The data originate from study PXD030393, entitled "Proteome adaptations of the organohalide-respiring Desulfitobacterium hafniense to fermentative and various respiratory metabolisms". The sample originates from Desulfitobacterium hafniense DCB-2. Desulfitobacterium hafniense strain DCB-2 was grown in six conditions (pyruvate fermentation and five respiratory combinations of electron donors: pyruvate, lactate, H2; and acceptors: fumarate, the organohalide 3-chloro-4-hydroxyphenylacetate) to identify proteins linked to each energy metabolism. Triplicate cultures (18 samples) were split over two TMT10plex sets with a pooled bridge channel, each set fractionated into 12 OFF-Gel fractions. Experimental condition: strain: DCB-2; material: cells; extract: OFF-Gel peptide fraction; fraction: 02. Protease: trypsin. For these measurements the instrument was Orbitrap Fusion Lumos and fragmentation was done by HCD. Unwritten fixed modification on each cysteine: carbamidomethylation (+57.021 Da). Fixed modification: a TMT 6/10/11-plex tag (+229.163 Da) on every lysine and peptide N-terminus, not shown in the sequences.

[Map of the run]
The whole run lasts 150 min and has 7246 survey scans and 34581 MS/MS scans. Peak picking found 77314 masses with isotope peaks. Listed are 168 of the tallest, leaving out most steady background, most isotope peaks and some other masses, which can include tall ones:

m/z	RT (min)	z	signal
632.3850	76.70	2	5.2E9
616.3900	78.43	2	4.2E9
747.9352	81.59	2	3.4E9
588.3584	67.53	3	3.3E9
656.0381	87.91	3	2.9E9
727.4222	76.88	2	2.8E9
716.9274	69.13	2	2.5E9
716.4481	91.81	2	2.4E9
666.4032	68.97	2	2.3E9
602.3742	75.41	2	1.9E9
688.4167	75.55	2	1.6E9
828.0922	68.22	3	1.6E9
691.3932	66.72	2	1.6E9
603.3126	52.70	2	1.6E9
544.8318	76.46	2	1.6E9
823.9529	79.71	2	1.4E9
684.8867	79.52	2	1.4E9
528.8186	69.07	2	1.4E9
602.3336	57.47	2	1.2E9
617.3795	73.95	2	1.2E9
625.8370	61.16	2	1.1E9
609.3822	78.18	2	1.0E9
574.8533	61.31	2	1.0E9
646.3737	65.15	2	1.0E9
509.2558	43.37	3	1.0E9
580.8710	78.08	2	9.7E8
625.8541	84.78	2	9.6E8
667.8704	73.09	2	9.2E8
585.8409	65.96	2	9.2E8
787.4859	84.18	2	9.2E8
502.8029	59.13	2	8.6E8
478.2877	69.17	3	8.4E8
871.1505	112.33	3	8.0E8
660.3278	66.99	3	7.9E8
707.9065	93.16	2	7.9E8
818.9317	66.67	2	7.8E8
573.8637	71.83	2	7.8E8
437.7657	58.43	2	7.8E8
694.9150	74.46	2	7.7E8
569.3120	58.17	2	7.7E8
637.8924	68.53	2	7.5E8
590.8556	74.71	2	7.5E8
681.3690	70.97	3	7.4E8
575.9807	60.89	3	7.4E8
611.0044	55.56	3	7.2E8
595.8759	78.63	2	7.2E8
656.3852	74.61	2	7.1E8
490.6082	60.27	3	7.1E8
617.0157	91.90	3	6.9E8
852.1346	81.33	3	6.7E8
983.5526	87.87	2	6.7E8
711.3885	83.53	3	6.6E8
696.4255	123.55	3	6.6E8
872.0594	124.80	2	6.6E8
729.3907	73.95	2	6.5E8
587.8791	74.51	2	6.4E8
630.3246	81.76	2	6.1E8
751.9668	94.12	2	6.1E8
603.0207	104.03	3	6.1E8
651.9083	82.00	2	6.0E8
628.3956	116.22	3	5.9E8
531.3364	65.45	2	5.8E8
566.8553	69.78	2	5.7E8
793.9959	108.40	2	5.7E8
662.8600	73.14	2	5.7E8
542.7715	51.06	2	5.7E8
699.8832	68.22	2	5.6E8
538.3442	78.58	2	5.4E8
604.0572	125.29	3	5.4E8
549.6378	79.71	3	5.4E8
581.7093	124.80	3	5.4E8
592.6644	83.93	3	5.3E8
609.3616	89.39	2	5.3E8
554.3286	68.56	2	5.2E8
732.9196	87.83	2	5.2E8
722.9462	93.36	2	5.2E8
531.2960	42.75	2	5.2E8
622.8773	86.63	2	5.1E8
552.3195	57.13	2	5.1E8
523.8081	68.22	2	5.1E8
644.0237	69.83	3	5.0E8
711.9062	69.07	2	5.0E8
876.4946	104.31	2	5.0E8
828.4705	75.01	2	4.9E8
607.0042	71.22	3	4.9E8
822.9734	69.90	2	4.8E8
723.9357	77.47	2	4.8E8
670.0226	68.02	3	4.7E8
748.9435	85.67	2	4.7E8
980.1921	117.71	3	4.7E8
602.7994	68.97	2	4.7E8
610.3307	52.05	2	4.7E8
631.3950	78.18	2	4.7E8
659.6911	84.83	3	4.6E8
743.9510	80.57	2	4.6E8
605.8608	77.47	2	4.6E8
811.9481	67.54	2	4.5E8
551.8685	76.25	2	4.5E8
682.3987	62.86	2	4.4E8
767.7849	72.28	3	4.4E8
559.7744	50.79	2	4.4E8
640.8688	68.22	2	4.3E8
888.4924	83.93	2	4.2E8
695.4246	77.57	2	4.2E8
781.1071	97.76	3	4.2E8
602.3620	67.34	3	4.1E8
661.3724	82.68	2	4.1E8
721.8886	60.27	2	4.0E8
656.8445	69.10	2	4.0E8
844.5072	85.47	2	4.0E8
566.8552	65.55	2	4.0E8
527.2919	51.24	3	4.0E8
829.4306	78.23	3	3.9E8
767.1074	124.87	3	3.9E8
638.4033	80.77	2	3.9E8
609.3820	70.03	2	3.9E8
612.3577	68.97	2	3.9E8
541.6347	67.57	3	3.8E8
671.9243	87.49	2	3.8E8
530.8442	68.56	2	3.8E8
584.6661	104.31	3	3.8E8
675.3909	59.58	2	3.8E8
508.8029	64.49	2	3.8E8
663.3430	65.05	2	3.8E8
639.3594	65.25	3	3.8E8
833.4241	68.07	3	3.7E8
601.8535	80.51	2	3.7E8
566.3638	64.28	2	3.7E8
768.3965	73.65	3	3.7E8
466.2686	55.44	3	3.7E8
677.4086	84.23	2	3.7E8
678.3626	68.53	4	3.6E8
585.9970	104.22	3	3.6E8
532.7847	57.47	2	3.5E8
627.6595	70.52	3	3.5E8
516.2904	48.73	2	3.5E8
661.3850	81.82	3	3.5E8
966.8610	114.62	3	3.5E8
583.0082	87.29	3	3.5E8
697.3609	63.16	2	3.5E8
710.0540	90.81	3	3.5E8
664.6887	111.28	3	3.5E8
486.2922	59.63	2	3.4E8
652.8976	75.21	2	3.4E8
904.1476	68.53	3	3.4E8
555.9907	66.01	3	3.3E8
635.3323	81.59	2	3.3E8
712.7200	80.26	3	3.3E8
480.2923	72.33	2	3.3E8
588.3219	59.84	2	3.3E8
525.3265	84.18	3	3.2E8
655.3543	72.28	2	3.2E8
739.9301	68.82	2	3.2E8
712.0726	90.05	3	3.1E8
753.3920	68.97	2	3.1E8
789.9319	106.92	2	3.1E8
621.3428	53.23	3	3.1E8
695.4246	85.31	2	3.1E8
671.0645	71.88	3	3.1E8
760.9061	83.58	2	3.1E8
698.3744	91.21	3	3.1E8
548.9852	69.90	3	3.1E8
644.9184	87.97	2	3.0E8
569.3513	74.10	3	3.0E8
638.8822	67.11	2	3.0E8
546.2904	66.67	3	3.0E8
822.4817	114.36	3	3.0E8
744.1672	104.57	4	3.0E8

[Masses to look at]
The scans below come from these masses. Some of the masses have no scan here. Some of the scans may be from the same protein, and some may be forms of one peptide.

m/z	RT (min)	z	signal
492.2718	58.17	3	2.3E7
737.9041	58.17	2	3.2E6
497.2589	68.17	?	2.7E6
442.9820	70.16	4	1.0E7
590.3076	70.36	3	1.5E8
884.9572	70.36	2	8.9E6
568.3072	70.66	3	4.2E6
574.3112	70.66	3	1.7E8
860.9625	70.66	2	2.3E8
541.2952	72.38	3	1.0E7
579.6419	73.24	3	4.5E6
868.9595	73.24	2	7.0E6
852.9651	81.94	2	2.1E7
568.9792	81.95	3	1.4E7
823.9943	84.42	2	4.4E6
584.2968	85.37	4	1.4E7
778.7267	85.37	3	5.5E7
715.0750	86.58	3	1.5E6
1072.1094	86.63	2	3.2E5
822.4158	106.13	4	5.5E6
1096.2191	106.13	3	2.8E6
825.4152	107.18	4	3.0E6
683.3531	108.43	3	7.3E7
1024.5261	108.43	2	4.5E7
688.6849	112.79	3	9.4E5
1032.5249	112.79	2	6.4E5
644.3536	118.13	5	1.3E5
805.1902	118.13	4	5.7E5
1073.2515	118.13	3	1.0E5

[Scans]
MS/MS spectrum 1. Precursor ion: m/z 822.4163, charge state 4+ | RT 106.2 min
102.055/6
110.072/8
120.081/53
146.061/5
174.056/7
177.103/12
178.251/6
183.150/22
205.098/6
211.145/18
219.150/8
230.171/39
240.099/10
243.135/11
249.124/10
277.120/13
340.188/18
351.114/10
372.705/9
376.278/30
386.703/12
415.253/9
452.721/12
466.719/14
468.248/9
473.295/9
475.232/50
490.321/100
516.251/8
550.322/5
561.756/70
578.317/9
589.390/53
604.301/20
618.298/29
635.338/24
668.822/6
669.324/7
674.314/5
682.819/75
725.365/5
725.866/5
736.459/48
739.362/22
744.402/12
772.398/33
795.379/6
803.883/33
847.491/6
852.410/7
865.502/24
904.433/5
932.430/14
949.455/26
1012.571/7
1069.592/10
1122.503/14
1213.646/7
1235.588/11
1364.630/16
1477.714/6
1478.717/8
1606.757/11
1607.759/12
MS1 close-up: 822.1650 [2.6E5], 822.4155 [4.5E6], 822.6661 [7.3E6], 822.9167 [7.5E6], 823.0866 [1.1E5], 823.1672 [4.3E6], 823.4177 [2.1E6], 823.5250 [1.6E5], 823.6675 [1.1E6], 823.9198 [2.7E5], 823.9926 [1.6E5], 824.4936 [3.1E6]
Peptide: GQYGHCW[Trp->Kynurenin]IEIEPLEQGSGFEFVNK, 90%
Protein: Elongation factor G (fusA, B8G1W3)
Peak labels:
y1: 376.278
y2: 490.321
y3: 589.390
y4: 736.459
y5: 865.502
y6: 1012.571
y7: 1069.592
y9: 1213.646
b2: 415.253
b3: 578.317
b4: 635.338
b5: 772.398
b5^2: 386.703
b6: 932.430
b6^2: 466.719
b7: 1122.503
b7^2: 561.756
b8: 1235.588
b8^2: 618.298
b9: 1364.630
b9^2: 682.819
b10: 1477.714
b10^2: 739.362
b11: 1606.757
b11^2: 803.883
b12^2: 852.410
y2-17: 473.295
y5-18: 847.491
a3: 550.322
a5: 744.402
a6: 904.433
int(GF-28): 177.103
int(PL-28): 183.150
int(GF): 205.098
int(PL): 211.145
int(IE): 243.135
int(FE-28): 249.124
int(FE): 277.120
int(IEP): 340.188
int(CW[Trp->Kynurenin]): 351.114
int(PLEQ): 468.248
imm E: 102.055
imm H: 110.072
imm F: 120.081
whole tag: 230.171
b10 M+1: 1478.717
b11 M+1: 1607.759

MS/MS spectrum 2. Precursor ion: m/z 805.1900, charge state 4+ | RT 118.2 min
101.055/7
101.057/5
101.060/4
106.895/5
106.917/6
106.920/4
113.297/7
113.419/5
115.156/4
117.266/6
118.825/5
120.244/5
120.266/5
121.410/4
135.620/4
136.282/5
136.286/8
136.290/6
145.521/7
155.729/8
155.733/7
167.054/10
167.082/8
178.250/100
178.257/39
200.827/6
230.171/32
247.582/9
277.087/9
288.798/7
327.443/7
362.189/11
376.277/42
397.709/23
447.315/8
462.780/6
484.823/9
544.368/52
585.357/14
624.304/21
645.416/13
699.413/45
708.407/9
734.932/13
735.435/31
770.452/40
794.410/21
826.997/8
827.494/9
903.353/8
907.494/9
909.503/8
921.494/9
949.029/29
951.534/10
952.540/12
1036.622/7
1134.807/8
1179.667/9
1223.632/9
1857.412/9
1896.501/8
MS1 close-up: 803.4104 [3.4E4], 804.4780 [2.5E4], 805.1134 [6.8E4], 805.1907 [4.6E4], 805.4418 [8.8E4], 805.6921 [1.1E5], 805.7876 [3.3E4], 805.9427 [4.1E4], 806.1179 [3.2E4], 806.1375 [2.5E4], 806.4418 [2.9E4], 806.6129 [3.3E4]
Peptide: GKNPISNVEAAIEDITGEM[Oxidation]ETPAK, 99%
Protein: S-layer domain protein (Dhaf_0491, B8FU09)
Peak labels:
y1: 376.277
y2: 447.315
y3: 544.368
y4: 645.416
y6: 921.494
b5^2: 484.823
b7^2: 585.357
b9^2: 699.413
b10^2: 734.932
b11^2: 770.452
b12^2: 826.997
b14^2: 949.029
whole tag: 230.171
b12^2 M+1: 827.494

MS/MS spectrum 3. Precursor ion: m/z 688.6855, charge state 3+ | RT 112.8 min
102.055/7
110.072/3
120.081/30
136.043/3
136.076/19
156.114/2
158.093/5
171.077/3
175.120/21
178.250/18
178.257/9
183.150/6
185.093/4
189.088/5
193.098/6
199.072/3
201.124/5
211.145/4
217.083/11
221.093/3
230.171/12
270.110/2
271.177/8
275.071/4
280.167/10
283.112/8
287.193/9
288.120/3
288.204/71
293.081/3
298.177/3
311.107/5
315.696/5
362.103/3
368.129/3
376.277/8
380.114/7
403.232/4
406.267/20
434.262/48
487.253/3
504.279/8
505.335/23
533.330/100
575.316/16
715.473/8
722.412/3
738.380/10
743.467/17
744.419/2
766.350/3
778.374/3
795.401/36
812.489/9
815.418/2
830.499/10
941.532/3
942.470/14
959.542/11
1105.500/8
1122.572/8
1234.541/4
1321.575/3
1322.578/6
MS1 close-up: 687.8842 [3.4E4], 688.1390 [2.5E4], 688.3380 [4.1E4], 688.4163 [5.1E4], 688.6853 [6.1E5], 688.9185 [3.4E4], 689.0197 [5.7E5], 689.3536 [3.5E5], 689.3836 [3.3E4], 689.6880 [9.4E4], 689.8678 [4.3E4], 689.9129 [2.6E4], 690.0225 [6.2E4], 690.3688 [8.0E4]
Peptide: GFVPLSEM[Dioxidation]FGYATDLR, 90%
Protein: Elongation factor G (fusA, B8G1W3)
Peak labels:
y1: 175.120
y2: 288.204
y3: 403.232
y4: 504.279
y5: 575.316
y6: 738.380
y7: 795.401
y8: 942.470
y9: 1105.500
y10: 1234.541
y11: 1321.575
b1: 287.193
b2: 434.262
b3: 533.330
b5: 743.467
b6: 830.499
b7: 959.542
b8: 1122.572
y1-17: 158.093
y2-17: 271.177
y4-17: 487.253
y7-17: 778.374
b6-18: 812.489
b7-18: 941.532
a2: 406.267
a3: 505.335
a5: 715.473
int(PL-28): 183.150
int(SE-28): 189.088
int(GY-28): 193.098
int(SE-18): 199.072
int(LS): 201.124
int(PL): 211.145
int(SE): 217.083
int(GY): 221.093
int(ATD-18): 270.110
int(EM[Dioxidation]-18): 275.071
int(PLS-18): 280.167
int(M[Dioxidation]F-28): 283.112
int(ATD): 288.120
int(EM[Dioxidation]): 293.081
int(PLS): 298.177
int(M[Dioxidation]F): 311.107
int(SEM[Dioxidation]-18): 362.103
int(M[Dioxidation]FG): 368.129
int(SEM[Dioxidation]): 380.114
imm E: 102.055
imm F: 120.081
imm Y: 136.076
whole tag: 230.171

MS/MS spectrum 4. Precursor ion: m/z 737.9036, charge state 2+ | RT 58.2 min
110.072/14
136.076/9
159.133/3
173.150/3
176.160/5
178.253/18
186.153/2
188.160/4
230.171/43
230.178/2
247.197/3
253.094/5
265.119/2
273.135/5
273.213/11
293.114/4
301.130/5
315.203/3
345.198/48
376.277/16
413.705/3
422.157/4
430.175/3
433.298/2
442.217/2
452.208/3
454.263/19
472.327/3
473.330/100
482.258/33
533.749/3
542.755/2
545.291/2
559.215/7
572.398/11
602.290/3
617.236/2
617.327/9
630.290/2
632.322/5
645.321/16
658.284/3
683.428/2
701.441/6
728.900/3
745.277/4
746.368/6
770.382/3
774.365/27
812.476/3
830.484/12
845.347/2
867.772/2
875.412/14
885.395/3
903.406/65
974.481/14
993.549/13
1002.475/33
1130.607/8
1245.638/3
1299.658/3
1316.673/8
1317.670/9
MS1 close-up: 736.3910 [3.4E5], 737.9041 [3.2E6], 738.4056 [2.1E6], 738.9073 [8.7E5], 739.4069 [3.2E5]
Peptide: DHYEEVPK, 99%
Protein: Elongation factor G (fusA, B8G1W3)
Peak labels:
y1: 376.277
y2: 473.330
y3: 572.398
y4: 701.441
y5: 830.484
y6: 993.549
y7: 1130.607
b1: 345.198
b2: 482.258
b3: 645.321
b4: 774.365
b5: 903.406
b5^2: 452.208
b6: 1002.475
y4-18: 683.428
y5-18: 812.476
b5-18: 885.395
a2: 454.263
a3: 617.327
a4: 746.368
a5: 875.412
a6: 974.481
parent-18^2: 728.900
int(YE-28): 265.119
int(HY-28): 273.135
int(YE): 293.114
int(HY): 301.130
int(YEE): 422.157
int(HYE): 430.175
int(HYEE): 559.215
imm H: 110.072
imm Y: 136.076
whole tag: 230.171

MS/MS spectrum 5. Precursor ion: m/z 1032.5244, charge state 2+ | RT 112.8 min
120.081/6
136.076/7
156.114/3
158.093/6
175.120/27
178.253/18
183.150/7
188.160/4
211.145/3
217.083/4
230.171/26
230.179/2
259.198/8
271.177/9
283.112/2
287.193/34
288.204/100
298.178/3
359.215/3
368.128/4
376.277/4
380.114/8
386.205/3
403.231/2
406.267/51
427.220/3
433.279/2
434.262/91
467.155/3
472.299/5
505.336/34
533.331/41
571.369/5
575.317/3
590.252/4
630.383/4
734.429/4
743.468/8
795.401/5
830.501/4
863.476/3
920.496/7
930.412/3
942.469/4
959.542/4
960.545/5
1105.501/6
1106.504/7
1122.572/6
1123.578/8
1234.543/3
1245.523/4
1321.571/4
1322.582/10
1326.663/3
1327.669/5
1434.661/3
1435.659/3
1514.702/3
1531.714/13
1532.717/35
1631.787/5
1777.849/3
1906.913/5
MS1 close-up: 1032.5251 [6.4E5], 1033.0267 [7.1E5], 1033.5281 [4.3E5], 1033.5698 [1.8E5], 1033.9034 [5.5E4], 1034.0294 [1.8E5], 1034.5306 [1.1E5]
The same neutral mass as scan 3, at another charge and at about the same time. The peaks in common include scan 3's y2, y3, y5, y7, y8, y9, y10 and y11.
Peptide: GFVPLSEM[Dioxidation]FGYATDLR, 90%
Protein: Elongation factor G (fusA, B8G1W3)
Peak labels:
y1: 175.120
y2: 288.204
y3: 403.231
y5: 575.317
y7: 795.401
y8: 942.469
y9: 1105.501
y10: 1234.543
y11: 1321.571
y12: 1434.661
y13: 1531.714
y15: 1777.849
b1: 287.193
b2: 434.262
b3: 533.331
b4: 630.383
b5: 743.468
b6: 830.501
b7: 959.542
b8: 1122.572
b10: 1326.663
y1-17: 158.093
y2-17: 271.177
y3-17: 386.205
a1: 259.198
a2: 406.267
a3: 505.336
int(PL-28): 183.150
int(PL): 211.145
int(SE): 217.083
int(PLS): 298.178
int(M[Dioxidation]FG): 368.128
int(SEM[Dioxidation]): 380.114
int(PLSE): 427.220
int(PLSEM[Dioxidation]): 590.252
imm F: 120.081
imm Y: 136.076
whole tag: 230.171
b7 M+1: 960.545
y9 M+1: 1106.504
y12 M+1: 1435.659

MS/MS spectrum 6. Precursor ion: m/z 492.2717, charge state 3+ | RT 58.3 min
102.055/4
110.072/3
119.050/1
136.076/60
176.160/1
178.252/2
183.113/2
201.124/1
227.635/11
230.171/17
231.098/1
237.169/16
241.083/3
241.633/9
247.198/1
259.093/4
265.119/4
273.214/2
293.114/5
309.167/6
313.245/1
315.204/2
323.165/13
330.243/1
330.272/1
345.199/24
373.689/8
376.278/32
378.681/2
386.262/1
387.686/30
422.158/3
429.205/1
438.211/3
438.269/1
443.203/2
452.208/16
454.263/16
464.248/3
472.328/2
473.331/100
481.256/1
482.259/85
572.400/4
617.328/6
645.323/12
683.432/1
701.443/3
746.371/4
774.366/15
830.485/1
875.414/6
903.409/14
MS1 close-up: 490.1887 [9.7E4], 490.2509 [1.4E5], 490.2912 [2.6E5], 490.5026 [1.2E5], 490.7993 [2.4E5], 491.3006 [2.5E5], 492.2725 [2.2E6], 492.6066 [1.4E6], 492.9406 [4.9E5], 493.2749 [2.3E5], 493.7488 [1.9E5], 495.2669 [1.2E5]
Same neutral mass as scan 4, in a different charge state and at about the same time. The peaks in common include scan 4's b4, b5, b5^2, y1, y2, y3, y4 and y5.
Peptide: DHYEEVPK, 99%
Protein: Elongation factor G (fusA, B8G1W3)
Peak labels:
y1: 376.278
y2: 473.331
y2^2: 237.169
y3: 572.400
y4: 701.443
y5: 830.485
b1: 345.199
b2: 482.259
b2^2: 241.633
b3: 645.323
b3^2: 323.165
b4: 774.366
b4^2: 387.686
b5: 903.409
b5^2: 452.208
y4-18: 683.432
b2-18: 464.248
b4-18^2: 378.681
b5-18^2: 443.203
a2: 454.263
a3: 617.328
a4: 746.371
a5: 875.414
int(EE-28): 231.098
int(EE-18): 241.083
int(EE): 259.093
int(YE-28): 265.119
int(YE): 293.114
int(YEE): 422.158
imm E: 102.055
imm H: 110.072
imm Y: 136.076
whole tag: 230.171

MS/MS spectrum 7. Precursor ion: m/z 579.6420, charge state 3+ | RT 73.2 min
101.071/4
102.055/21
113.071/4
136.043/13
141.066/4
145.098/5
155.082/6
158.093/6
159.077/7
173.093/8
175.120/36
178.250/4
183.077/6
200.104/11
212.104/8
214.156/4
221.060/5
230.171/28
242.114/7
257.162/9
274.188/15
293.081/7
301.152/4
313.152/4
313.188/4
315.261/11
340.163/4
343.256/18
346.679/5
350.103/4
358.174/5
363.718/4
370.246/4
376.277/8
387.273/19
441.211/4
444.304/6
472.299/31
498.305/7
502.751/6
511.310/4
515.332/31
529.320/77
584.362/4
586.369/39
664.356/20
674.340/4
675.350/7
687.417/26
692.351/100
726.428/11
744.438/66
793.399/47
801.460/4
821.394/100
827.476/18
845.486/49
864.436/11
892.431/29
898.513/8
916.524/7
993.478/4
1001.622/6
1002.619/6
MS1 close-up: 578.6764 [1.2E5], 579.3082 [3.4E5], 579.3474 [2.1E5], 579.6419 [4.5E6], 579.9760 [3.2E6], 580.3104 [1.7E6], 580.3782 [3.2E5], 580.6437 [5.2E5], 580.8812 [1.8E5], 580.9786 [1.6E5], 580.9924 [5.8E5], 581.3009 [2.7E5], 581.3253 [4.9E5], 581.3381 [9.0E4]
Peptide: IEGM[Dioxidation]EATGTAQIVR, 90%
Protein: Elongation factor G (fusA, B8G1W3)
Peak labels:
y1: 175.120
y2: 274.188
y3: 387.273
y4: 515.332
y5: 586.369
y6: 687.417
y7: 744.438
y8: 845.486
y9: 916.524
b1: 343.256
b2: 472.299
b3: 529.320
b4: 692.351
b5: 821.394
b6: 892.431
b7: 993.478
y1-17: 158.093
y2-17: 257.162
y3-17: 370.246
y4-17: 498.305
y7-18: 726.428
y7-18^2: 363.718
y8-18: 827.476
y9-18: 898.513
b3-18: 511.310
b4-18: 674.340
a1: 315.261
a2: 444.304
a4: 664.356
a5: 793.399
a6: 864.436
int(TG-18): 141.066
int(AT-28): 145.098
int(AT-18): 155.082
int(TG): 159.077
int(AT): 173.093
int(AQ): 200.104
int(GM[Dioxidation]): 221.060
int(M[Dioxidation]E): 293.081
int(TAQ): 301.152
int(AQI): 313.188
int(EGM[Dioxidation]): 350.103
int(GTAQ): 358.174
imm Q: 101.071
imm E: 102.055
whole tag: 230.171

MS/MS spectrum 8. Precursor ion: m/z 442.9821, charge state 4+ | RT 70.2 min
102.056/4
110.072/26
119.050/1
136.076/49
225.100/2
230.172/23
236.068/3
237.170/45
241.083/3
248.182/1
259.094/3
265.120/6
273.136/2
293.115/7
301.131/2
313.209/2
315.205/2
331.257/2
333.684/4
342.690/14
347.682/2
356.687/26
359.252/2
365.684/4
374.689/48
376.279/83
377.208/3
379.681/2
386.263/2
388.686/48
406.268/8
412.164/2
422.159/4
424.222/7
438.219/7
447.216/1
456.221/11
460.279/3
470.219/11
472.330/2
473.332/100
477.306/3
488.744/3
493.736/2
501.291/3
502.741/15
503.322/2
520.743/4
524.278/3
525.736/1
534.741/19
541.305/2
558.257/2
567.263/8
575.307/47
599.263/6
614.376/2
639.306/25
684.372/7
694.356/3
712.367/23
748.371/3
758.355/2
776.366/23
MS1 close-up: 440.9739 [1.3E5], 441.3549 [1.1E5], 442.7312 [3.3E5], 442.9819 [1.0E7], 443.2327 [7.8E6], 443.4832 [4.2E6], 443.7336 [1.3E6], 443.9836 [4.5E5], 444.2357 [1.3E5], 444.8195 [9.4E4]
Relative to scan 6, this peptide measures about 294.11 Da heavier. Recurring here: scan 6's y1, y2 and y2^2. Shifted by that mass, divided by the ion's charge: scan 6's b1 to 639.306 (b3 here), b2 to 776.366 (b4 here), b2^2 to 388.686 (b4^2 here), b3^2 to 470.219 (b5^2 here), b4^2 to 534.741 (b6^2 here).
Peptide: M[Oxidation]FDHYEEVPK, 99%
Protein: Elongation factor G (fusA, B8G1W3)
Peak labels:
y1: 376.279
y2: 473.332
y2^2: 237.170
b1: 377.208
b2: 524.278
b3: 639.306
b4: 776.366
b4^2: 388.686
b5^2: 470.219
b6^2: 534.741
b7^2: 599.263
y1-17: 359.252
b2-64: 460.279
b3-64: 575.307
b4-64: 712.367
b4-18: 758.355
b4-18^2: 379.681
b6-18^2: 525.736
a4: 748.371
int(EE-18): 241.083
int(EE): 259.094
int(YE-28): 265.120
int(HY-28): 273.136
int(YE): 293.115
int(HY): 301.131
int(YEE): 422.159
imm E: 102.056
imm H: 110.072
imm Y: 136.076
whole tag: 230.172

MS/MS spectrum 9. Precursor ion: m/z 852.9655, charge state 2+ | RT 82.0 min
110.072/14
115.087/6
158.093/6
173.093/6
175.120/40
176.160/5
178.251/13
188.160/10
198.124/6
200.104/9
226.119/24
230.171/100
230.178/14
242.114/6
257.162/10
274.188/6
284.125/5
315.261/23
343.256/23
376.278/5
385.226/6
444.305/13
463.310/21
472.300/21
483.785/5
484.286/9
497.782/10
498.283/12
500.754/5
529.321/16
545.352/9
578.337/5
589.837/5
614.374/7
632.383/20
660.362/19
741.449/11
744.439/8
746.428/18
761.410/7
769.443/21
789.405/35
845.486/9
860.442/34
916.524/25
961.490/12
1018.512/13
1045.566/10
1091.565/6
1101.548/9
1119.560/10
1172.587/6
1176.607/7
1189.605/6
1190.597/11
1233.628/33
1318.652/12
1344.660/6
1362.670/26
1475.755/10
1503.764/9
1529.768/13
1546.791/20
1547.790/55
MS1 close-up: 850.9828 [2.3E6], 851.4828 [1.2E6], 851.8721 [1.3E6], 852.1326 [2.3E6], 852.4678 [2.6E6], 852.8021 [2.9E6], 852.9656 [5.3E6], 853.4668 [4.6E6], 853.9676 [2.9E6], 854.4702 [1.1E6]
Against scan 7, the neutral mass is about 31.99 Da lighter. Shared peaks include scan 7's b1, b2, b3, y1, y2, y7, y8 and y9. Shifted by that mass: that scan's b4 to 660.362, b5 to 789.405, b6 to 860.442, b7 to 961.490.
Peptide: IEGMEATGTAQIVR, 99%
Protein: Elongation factor G (fusA, B8G1W3)
Peak labels:
y1: 175.120
y2: 274.188
y7: 744.439
y8: 845.486
y9: 916.524
y10: 1045.566
y11: 1176.607
y12: 1233.628
y13: 1362.670
b1: 343.256
b2: 472.300
b3: 529.321
b4: 660.362
b5: 789.405
b6: 860.442
b7: 961.490
b8: 1018.512
b9: 1119.560
b10: 1190.597
b11: 1318.652
y1-17: 158.093
y2-17: 257.162
y13-18: 1344.660
b9-18: 1101.548
b10-18: 1172.587
a1: 315.261
a2: 444.305
a5: 761.410
a9: 1091.565
int(AT): 173.093
int(AQ): 200.104
whole tag: 230.171

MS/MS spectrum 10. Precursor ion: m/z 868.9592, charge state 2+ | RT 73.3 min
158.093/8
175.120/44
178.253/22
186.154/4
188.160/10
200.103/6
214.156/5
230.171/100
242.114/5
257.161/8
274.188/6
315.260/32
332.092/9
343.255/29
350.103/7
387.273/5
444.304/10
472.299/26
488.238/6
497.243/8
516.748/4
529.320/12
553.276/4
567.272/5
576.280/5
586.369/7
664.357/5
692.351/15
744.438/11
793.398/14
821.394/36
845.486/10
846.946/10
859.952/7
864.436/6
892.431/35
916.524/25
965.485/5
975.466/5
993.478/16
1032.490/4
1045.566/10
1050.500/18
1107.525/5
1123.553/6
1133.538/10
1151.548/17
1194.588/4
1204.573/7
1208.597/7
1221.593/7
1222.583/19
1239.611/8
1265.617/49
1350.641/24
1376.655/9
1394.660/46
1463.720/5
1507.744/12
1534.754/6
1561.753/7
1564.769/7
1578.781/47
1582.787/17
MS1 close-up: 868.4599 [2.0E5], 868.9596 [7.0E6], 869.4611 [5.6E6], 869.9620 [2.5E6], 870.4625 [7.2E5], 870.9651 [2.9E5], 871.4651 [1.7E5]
The same neutral mass as scan 7, in a different charge state and at about the same time. The peaks in common include that scan's b7, y1, y2, y3, y5, y7, y8 and y9.
Peptide: IEGM[Dioxidation]EATGTAQIVR, 90%
Protein: Elongation factor G (fusA, B8G1W3)
Peak labels:
y1: 175.120
y2: 274.188
y3: 387.273
y5: 586.369
y7: 744.438
y8: 845.486
y9: 916.524
y10: 1045.566
y11: 1208.597
y12: 1265.617
y13: 1394.660
b1: 343.255
b2: 472.299
b3: 529.320
b4: 692.351
b5: 821.394
b6: 892.431
b7: 993.478
b8: 1050.500
b9: 1151.548
b10: 1222.583
b11: 1350.641
b12: 1463.720
y1-17: 158.093
y2-17: 257.161
y13-18: 1376.655
b7-18: 975.466
b8-18: 1032.490
b9-18: 1133.538
b10-18: 1204.573
a1: 315.260
a2: 444.304
a4: 664.357
a5: 793.398
a6: 864.436
a7: 965.485
a9: 1123.553
a10: 1194.588
parent-18^2: 859.952
int(AQ): 200.103
int(EGM[Dioxidation]-18): 332.092
int(EGM[Dioxidation]): 350.103
whole tag: 230.171

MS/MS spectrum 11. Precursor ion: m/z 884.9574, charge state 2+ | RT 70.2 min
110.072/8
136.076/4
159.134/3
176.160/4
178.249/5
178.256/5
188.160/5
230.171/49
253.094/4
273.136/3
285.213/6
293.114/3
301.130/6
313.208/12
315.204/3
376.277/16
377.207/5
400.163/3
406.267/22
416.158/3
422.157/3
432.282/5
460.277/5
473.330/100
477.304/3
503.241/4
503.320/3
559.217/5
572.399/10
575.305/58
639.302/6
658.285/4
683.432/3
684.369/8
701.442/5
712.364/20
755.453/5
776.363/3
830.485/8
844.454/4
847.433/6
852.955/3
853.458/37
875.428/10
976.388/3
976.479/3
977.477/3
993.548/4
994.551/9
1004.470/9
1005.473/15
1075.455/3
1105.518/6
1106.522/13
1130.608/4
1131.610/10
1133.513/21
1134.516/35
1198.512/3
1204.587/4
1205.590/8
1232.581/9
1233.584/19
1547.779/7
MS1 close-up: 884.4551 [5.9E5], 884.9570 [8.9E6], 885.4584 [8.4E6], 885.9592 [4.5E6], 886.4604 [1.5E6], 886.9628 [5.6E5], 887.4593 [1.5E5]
The same neutral mass as scan 8, at another charge and at about the same time. The peaks in common include scan 8's b1, b3, b4, y1 and y2.
Peptide: M[Oxidation]FDHYEEVPK, 99%
Protein: Elongation factor G (fusA, B8G1W3)
Peak labels:
y1: 376.277
y2: 473.330
y3: 572.399
y4: 701.442
y5: 830.485
y6: 993.548
y7: 1130.608
b1: 377.207
b3: 639.302
b4: 776.363
y4-18: 683.432
b2-64: 460.277
b3-64: 575.305
b4-64: 712.364
b5-64: 875.428
b6-64: 1004.470
b7-64: 1133.513
b8-64: 1232.581
parent-64^2: 852.955
int(FDH): 400.163
int(DHY): 416.158
int(YEE): 422.157
int(HYEE): 559.217
imm H: 110.072
imm Y: 136.076
whole tag: 230.171

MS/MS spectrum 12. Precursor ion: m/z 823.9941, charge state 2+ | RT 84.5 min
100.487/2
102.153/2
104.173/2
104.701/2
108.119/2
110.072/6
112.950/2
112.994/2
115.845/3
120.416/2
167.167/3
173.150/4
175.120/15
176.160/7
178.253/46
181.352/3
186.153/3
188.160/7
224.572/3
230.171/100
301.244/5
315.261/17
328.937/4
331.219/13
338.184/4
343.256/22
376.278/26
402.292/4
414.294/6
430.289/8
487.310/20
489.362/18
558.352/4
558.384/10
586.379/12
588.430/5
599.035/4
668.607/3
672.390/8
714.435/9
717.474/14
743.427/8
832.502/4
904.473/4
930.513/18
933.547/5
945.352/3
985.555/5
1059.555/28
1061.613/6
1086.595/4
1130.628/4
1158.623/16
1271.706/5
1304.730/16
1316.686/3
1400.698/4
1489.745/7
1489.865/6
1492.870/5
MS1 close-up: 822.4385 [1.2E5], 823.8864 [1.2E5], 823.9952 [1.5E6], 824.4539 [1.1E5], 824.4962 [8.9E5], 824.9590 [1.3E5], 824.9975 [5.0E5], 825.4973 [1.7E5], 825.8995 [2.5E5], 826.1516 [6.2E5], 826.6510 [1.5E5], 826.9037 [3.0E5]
Peptide: ISGVQTDEVLK, 99%
Protein: S-layer domain protein (Dhaf_0491, B8FU09)
Peak labels:
y1: 376.278
y2: 489.362
y3: 588.430
y4: 717.474
y5: 832.502
y6: 933.547
y7: 1061.613
y10: 1304.730
b1: 343.256
b2: 430.289
b3: 487.310
b4: 586.379
b5: 714.435
b7: 930.513
b8: 1059.555
b9: 1158.623
b10: 1271.706
a1: 315.261
a2: 402.292
a4: 558.384
a9: 1130.628
whole tag: 230.171

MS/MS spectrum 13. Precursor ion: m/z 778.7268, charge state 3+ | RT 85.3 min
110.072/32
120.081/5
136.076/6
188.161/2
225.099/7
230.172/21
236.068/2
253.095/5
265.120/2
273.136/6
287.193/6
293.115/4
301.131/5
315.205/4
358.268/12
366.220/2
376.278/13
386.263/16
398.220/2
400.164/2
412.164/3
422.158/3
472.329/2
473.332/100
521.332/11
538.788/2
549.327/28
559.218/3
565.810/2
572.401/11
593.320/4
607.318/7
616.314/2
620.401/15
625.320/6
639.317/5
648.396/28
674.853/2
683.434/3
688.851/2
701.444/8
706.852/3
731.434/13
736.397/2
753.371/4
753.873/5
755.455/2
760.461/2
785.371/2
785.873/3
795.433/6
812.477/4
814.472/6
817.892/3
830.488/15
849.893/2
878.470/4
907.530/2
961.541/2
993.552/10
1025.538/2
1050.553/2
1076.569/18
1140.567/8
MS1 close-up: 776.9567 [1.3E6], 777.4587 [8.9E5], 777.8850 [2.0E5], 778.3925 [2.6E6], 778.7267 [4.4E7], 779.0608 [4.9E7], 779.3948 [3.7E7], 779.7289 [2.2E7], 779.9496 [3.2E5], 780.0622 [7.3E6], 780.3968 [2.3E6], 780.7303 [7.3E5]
Against scan 11, the neutral mass is about 565.26 Da heavier. The peaks in common include scan 11's y1, y2, y3, y4, y5 and y6.
Peptide: GVYVM[Oxidation]M[Oxidation]FDHYEEVPK, 99%
Protein: Elongation factor G (fusA, B8G1W3)
Peak labels:
y1: 376.278
y2: 473.332
y3: 572.401
y4: 701.444
y5: 830.488
y6: 993.552
y7^2: 565.810
b1: 287.193
b2: 386.263
b3: 549.327
b4: 648.396
b5: 795.433
y4-18: 683.434
y5-18: 812.477
b5-64: 731.434
b6-64: 878.470
b7-64: 1025.538
b8-64: 1140.567
a2: 358.268
a3: 521.332
a4: 620.401
int(DH-28): 225.099
int(DH): 253.095
int(YE-28): 265.120
int(HY-28): 273.136
int(YE): 293.115
int(HY): 301.131
int(FDH): 400.164
int(YEE): 422.158
int(HYEE): 559.218
imm H: 110.072
imm F: 120.081
imm Y: 136.076
whole tag: 230.172

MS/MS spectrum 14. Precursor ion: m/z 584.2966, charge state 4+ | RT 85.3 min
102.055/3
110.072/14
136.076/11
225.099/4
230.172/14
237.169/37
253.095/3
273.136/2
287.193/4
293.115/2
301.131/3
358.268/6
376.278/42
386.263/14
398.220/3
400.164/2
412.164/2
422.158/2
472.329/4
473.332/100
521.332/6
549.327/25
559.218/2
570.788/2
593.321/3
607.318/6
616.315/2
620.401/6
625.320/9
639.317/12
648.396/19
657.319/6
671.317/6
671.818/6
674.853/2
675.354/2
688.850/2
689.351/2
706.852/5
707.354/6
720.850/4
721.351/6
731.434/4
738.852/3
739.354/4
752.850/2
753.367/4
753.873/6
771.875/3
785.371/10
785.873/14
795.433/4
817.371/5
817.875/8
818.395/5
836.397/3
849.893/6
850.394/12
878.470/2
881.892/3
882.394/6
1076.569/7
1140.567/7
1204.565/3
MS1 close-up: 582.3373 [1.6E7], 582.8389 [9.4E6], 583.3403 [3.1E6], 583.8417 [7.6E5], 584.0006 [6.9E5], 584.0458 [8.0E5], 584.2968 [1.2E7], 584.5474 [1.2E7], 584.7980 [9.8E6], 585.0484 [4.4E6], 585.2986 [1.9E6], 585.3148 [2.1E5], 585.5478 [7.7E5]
The same neutral mass as scan 13, at another charge and at about the same time. The peaks in common include that scan's b1, b2, b3, b4, b5, y1 and y2.
Peptide: GVYVM[Oxidation]M[Oxidation]FDHYEEVPK, 99%
Protein: Elongation factor G (fusA, B8G1W3)
Peak labels:
y1: 376.278
y2: 473.332
y2^2: 237.169
b1: 287.193
b2: 386.263
b3: 549.327
b4: 648.396
b5: 795.433
b8: 1204.565
b9^2: 671.317
b10^2: 752.850
b11^2: 817.371
b12^2: 881.892
b5-64: 731.434
b6-64: 878.470
b8-64: 1140.567
a2: 358.268
a3: 521.332
a4: 620.401
int(DH-28): 225.099
int(DH): 253.095
int(HY-28): 273.136
int(YE): 293.115
int(HY): 301.131
int(FDH): 400.164
int(YEE): 422.158
int(HYEE): 559.218
imm E: 102.055
imm H: 110.072
imm Y: 136.076
whole tag: 230.172
b9^2 M+1: 671.818
b11^2 M+1: 817.875
b12^2 M+1: 882.394

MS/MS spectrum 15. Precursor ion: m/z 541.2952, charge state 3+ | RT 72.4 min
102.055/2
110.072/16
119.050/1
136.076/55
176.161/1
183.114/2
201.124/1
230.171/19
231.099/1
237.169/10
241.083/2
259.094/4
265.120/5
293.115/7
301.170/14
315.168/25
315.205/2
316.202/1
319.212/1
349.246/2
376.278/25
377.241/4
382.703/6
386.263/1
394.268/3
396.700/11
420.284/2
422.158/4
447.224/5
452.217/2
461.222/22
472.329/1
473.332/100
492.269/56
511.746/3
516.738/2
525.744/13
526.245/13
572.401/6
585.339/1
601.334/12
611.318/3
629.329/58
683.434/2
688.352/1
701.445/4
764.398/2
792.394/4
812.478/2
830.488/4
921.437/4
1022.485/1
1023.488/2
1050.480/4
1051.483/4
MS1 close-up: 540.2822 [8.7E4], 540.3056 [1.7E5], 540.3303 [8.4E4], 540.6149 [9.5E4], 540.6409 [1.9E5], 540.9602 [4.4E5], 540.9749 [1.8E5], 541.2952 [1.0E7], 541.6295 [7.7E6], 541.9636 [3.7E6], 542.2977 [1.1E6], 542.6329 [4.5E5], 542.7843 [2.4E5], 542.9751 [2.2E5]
Against scan 6, this peptide measures about 147.07 Da heavier. Shared peaks include that scan's y1, y2, y2^2, y3, y4 and y5. Moved by the same mass, divided by the ion's charge: that scan's b1 to 492.269 (b2 here), b2 to 629.329 (b3 here), b2^2 to 315.168 (b3^2 here), b3 to 792.394 (b4 here), b3^2 to 396.700 (b4^2 here).
Peptide: FDHYEEVPK, 99%
Protein: Elongation factor G (fusA, B8G1W3)
Peak labels:
y1: 376.278
y2: 473.332
y2^2: 237.169
y3: 572.401
y4: 701.445
y5: 830.488
b1: 377.241
b2: 492.269
b3: 629.329
b3^2: 315.168
b4: 792.394
b4^2: 396.700
b5: 921.437
b5^2: 461.222
b6: 1050.480
b6^2: 525.744
y4-18: 683.434
y5-18: 812.478
b3-18: 611.318
b5-18^2: 452.217
b6-18^2: 516.738
a1: 349.246
a3: 601.334
a4: 764.398
a6: 1022.485
int(EE-28): 231.099
int(EE-18): 241.083
int(EE): 259.094
int(YE-28): 265.120
int(YE): 293.115
int(YEE): 422.158
imm E: 102.055
imm H: 110.072
imm Y: 136.076
whole tag: 230.171
b6^2 M+1: 526.245
a6 M+1: 1023.488
b6 M+1: 1051.483

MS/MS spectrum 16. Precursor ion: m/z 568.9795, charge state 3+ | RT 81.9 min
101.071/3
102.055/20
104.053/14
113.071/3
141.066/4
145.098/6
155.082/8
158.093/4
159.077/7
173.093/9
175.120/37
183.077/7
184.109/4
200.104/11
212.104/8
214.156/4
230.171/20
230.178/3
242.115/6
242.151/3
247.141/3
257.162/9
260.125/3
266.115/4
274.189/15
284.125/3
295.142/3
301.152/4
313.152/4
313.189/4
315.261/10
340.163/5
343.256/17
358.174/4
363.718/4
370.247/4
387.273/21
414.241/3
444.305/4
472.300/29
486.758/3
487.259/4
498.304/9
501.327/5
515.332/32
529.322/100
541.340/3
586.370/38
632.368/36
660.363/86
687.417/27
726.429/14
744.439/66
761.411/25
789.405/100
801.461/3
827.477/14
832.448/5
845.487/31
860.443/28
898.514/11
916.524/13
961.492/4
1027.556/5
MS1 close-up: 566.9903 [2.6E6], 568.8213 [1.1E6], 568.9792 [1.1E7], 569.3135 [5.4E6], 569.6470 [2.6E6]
Same neutral mass as scan 9, in a different charge state and at about the same time. The peaks in common include that scan's b5, b6, b7, y1, y2, y7, y8 and y9.
Peptide: IEGMEATGTAQIVR, 99%
Protein: Elongation factor G (fusA, B8G1W3)
Peak labels:
y1: 175.120
y2: 274.189
y3: 387.273
y4: 515.332
y5: 586.370
y6: 687.417
y7: 744.439
y8: 845.487
y9: 916.524
b1: 343.256
b2: 472.300
b3: 529.322
b4: 660.363
b5: 789.405
b6: 860.443
b7: 961.492
y1-17: 158.093
y2-17: 257.162
y3-17: 370.247
y4-17: 498.304
y7-18: 726.429
y7-18^2: 363.718
y8-18: 827.477
y8-18^2: 414.241
y9-18: 898.514
y10-18: 1027.556
a1: 315.261
a2: 444.305
a3: 501.327
a4: 632.368
a5: 761.411
a6: 832.448
int(TG-18): 141.066
int(AT-28): 145.098
int(AT-18): 155.082
int(TG): 159.077
int(AT): 173.093
int(AQ): 200.104
int(QI-28): 214.156
int(TGT-18): 242.115
int(QI): 242.151
int(TGT): 260.125
int(TAQ): 301.152
int(AQI): 313.189
int(GTAQ): 358.174
imm Q: 101.071
imm E: 102.055
imm M: 104.053
whole tag: 230.171

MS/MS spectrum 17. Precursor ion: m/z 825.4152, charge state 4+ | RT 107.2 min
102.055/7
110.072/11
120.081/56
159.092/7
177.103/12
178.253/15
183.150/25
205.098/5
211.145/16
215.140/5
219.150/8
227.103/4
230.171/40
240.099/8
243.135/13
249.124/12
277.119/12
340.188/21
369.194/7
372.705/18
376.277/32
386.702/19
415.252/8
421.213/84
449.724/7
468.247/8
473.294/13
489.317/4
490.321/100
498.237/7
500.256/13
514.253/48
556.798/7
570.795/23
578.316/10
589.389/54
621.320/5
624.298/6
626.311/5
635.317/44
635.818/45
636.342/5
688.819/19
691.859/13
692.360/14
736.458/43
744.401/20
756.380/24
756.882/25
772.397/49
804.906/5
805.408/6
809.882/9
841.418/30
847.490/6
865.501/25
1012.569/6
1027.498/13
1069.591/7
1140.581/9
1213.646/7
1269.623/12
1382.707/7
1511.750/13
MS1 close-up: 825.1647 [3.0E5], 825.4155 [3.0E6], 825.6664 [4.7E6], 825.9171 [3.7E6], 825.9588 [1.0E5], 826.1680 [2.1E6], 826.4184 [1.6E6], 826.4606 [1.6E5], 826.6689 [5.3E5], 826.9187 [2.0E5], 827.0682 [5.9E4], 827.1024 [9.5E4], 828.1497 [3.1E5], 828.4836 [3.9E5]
Relative to scan 1, the neutral mass is about 12.00 Da heavier. Shared peaks include scan 1's y1, y2, y3, y4, y5, y6, y7 and y9. Shifted by that mass, divided by the ion's charge: scan 1's b8^2 to 624.298, b9^2 to 688.819, b11^2 to 809.882.
Peptide: GQYGHCW[Oxidation]IEIEPLEQGSGFEFVNK, 75%
Protein: Elongation factor G (fusA, B8G1W3), if the peptide is right
Peak labels:
y1: 376.277
y2: 490.321
y3: 589.389
y4: 736.458
y5: 865.501
y6: 1012.569
y7: 1069.591
y9: 1213.646
b2: 415.252
b3: 578.316
b5: 772.397
b5^2: 386.702
b8^2: 624.298
b9^2: 688.819
b11^2: 809.882
y2-17: 473.294
y5-18: 847.490
a5: 744.401
int(GF-28): 177.103
int(PL-28): 183.150
int(GF): 205.098
int(PL): 211.145
int(IE-28): 215.140
int(EP): 227.103
int(IE): 243.135
int(FE-28): 249.124
int(FE): 277.119
int(IEP): 340.188
int(PLEQ): 468.247
imm E: 102.055
imm H: 110.072
imm F: 120.081
imm W: 159.092
whole tag: 230.171

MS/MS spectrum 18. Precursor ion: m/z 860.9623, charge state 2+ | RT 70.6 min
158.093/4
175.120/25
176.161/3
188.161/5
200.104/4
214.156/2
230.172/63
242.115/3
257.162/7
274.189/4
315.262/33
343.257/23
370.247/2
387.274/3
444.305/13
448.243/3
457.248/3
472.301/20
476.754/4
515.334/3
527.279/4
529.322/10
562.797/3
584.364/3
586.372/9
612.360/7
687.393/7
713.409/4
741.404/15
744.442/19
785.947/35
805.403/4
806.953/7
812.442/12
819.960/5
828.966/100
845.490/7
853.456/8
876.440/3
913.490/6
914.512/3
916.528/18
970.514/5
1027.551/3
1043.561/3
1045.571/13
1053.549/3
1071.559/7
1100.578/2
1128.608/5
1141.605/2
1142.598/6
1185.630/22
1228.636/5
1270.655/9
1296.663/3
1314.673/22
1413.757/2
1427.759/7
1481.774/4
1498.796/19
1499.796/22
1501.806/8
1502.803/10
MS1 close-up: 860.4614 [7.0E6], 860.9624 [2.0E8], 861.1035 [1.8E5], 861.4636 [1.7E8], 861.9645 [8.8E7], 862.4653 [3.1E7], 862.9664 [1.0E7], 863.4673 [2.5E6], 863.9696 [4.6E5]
Against scan 16, the neutral mass is about 15.99 Da heavier. The peaks in common include scan 16's y1, y2, y3, y4, y5, y7, y8 and y9. Shifted by that mass: scan 16's b5 to 805.403, b6 to 876.440.
Peptide: IEGM[Oxidation]EATGTAQIVR, 99%
Protein: Elongation factor G (fusA, B8G1W3)
Peak labels:
y1: 175.120
y2: 274.189
y3: 387.274
y4: 515.334
y5: 586.372
y7: 744.442
y8: 845.490
y9: 916.528
y10: 1045.571
b1: 343.257
b2: 472.301
b3: 529.322
b5: 805.403
b6: 876.440
y1-17: 158.093
y2-17: 257.162
y3-17: 370.247
y10-18: 1027.551
y11-64: 1128.608
y12-64: 1185.630
y13-64: 1314.673
b4-64: 612.360
b5-64: 741.404
b6-64: 812.442
b7-64: 913.490
b8-64: 970.514
b9-64: 1071.559
b10-64: 1142.598
b11-64: 1270.655
a1: 315.262
a2: 444.305
parent-64^2: 828.966
whole tag: 230.172

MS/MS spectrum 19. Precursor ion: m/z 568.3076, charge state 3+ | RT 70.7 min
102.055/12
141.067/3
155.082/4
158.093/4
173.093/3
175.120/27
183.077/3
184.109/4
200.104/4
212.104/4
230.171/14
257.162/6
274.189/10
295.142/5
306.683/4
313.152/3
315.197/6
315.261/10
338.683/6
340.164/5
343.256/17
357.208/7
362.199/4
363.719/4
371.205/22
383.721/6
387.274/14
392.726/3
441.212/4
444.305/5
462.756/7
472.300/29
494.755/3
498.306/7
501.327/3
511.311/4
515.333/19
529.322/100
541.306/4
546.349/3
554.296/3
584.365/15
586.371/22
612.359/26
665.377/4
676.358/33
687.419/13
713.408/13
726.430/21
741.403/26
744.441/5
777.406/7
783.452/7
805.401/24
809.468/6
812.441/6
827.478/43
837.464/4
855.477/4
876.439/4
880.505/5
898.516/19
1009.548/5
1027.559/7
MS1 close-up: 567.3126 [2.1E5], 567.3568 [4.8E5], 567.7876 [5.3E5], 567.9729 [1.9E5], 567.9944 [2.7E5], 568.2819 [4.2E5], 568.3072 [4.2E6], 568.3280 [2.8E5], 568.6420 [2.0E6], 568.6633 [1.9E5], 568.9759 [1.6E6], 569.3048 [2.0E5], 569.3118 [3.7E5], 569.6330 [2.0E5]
Peptide: unassigned

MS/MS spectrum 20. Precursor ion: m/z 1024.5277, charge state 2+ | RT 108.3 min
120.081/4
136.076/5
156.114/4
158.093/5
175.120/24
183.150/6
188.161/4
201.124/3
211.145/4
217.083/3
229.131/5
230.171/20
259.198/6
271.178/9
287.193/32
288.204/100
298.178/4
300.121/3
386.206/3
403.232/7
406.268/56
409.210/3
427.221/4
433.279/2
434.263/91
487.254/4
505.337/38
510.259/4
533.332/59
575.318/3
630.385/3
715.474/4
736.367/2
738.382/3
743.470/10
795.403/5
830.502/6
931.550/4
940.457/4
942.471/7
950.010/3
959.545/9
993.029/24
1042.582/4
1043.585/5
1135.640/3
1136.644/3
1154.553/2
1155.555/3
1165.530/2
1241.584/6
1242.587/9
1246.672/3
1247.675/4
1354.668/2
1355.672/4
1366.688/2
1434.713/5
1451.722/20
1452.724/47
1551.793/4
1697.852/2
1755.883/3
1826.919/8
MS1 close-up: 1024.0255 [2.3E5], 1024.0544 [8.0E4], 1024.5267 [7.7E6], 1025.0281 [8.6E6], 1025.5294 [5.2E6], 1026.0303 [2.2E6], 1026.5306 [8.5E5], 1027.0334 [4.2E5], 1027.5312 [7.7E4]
Against scan 5, this peptide measures about 15.99 Da lighter. Shared peaks include that scan's b6, b7, y1, y2, y3, y5, y7 and y8.
Peptide: GFVPLSEM[Oxidation]FGYATDLR, 99%
Protein: Elongation factor G (fusA, B8G1W3)
Peak labels:
y1: 175.120
y2: 288.204
y3: 403.232
y5: 575.318
y6: 738.382
y7: 795.403
y8: 942.471
b1: 287.193
b2: 434.263
b3: 533.332
b4: 630.385
b5: 743.470
b6: 830.502
b7: 959.545
y1-17: 158.093
y2-17: 271.178
y3-17: 386.206
y4-17: 487.254
y10-64: 1154.553
y11-64: 1241.584
y12-64: 1354.668
y13-64: 1451.722
y15-64: 1697.852
b8-64: 1042.582
b10-64: 1246.672
a1: 259.198
a2: 406.268
a3: 505.337
a5: 715.474
a7: 931.550
int(PL-28): 183.150
int(LS): 201.124
int(PL): 211.145
int(SE): 217.083
int(PLS): 298.178
int(PLSE): 427.221
imm F: 120.081
imm Y: 136.076
whole tag: 230.171
b8-64 M+1: 1043.585
y11-64 M+1: 1242.587
b10-64 M+1: 1247.675

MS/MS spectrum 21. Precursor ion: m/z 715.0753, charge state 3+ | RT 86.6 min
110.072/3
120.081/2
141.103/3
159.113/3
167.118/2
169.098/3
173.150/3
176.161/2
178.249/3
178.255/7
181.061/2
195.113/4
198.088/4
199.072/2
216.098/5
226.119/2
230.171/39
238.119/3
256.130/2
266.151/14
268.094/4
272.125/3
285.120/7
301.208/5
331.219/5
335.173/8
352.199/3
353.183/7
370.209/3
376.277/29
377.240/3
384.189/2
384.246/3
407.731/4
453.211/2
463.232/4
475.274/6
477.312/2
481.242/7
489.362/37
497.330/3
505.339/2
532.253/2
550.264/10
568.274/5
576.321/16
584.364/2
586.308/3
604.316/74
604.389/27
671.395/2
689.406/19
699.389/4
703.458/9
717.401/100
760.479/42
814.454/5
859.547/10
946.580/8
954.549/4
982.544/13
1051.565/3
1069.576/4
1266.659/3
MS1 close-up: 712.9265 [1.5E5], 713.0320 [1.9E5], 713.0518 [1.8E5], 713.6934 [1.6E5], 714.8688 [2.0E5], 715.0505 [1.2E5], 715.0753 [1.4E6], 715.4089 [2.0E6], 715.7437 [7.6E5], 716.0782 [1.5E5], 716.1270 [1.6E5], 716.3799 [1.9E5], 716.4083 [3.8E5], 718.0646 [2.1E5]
Peptide: TGSELPPASQSVGVDLK, 99%
Protein: S-layer domain protein (Dhaf_0491, B8FU09)
Peak labels:
y1: 376.277
y2: 489.362
y3: 604.389
y4: 703.458
y5: 760.479
y6: 859.547
y7: 946.580
b1: 331.219
b3: 475.274
b4: 604.316
b5: 717.401
b6: 814.454
b8: 982.544
b9: 1069.576
b4-18: 586.308
b5-18: 699.389
b9-18: 1051.565
b11-18: 1266.659
a4: 576.321
a5: 689.406
a8: 954.549
int(PA-28): 141.103
int(PP-28): 167.118
int(PA): 169.098
int(PP): 195.113
int(SQ-18): 198.088
int(SQ): 216.098
int(PAS-18): 238.119
int(PAS): 256.130
int(PPA): 266.151
int(GVD): 272.125
int(PPAS): 353.183
int(PASQ): 384.189
int(PPASQ): 481.242
int(PPASQS): 568.274
whole tag: 230.171

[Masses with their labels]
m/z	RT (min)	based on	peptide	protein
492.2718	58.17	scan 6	DHYEEVPK	fusA
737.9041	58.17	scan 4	DHYEEVPK	fusA
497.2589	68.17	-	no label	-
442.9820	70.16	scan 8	M[Oxidation]FDHYEEVPK	fusA
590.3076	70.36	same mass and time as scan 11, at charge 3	M[Oxidation]FDHYEEVPK	fusA
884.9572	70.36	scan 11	M[Oxidation]FDHYEEVPK	fusA
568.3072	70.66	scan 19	no label	-
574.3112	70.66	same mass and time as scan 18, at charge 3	IEGM[Oxidation]EATGTAQIVR	fusA
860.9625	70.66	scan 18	IEGM[Oxidation]EATGTAQIVR	fusA
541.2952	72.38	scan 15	FDHYEEVPK	fusA
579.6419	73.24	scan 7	IEGM[Dioxidation]EATGTAQIVR	fusA
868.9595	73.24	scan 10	IEGM[Dioxidation]EATGTAQIVR	fusA
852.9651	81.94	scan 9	IEGMEATGTAQIVR	fusA
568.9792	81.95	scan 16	IEGMEATGTAQIVR	fusA
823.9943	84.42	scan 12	ISGVQTDEVLK	S-layer domain protein (B8FU09)
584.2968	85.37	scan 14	GVYVM[Oxidation]M[Oxidation]FDHYEEVPK	fusA
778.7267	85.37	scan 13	GVYVM[Oxidation]M[Oxidation]FDHYEEVPK	fusA
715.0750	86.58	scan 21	TGSELPPASQSVGVDLK	S-layer domain protein (B8FU09)
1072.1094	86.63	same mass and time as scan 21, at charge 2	TGSELPPASQSVGVDLK	S-layer domain protein (B8FU09)
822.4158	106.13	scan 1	GQYGHCW[Trp->Kynurenin]IEIEPLEQGSGFEFVNK	fusA
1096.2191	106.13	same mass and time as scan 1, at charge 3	GQYGHCW[Trp->Kynurenin]IEIEPLEQGSGFEFVNK	fusA
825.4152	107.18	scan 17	GQYGHCW[Oxidation]IEIEPLEQGSGFEFVNK (uncertain)	fusA, if the peptide is right
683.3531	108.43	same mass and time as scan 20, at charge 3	GFVPLSEM[Oxidation]FGYATDLR	fusA
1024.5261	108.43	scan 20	GFVPLSEM[Oxidation]FGYATDLR	fusA
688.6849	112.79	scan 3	GFVPLSEM[Dioxidation]FGYATDLR	fusA
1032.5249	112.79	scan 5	GFVPLSEM[Dioxidation]FGYATDLR	fusA
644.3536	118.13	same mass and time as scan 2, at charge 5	GKNPISNVEAAIEDITGEM[Oxidation]ETPAK	S-layer domain protein (B8FU09)
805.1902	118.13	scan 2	GKNPISNVEAAIEDITGEM[Oxidation]ETPAK	S-layer domain protein (B8FU09)
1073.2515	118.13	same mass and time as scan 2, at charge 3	GKNPISNVEAAIEDITGEM[Oxidation]ETPAK	S-layer domain protein (B8FU09)

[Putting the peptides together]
- Scans 1, 3, 4, 5, 6, 7, 8, 9, 10, 11, 13, 14, 15, 16, 18 and 20: 7 peptides of Elongation factor G (fusA, B8G1W3). These scans cover residues 503-526, 629-658 and 665-679 of its 692 residues. Scan 17 may belong here too.
- Scans 2, 12 and 21: 3 peptides of S-layer domain protein (Dhaf_0491, B8FU09). These scans cover residues 248-264, 298-308 and 689-712 of its 857 residues.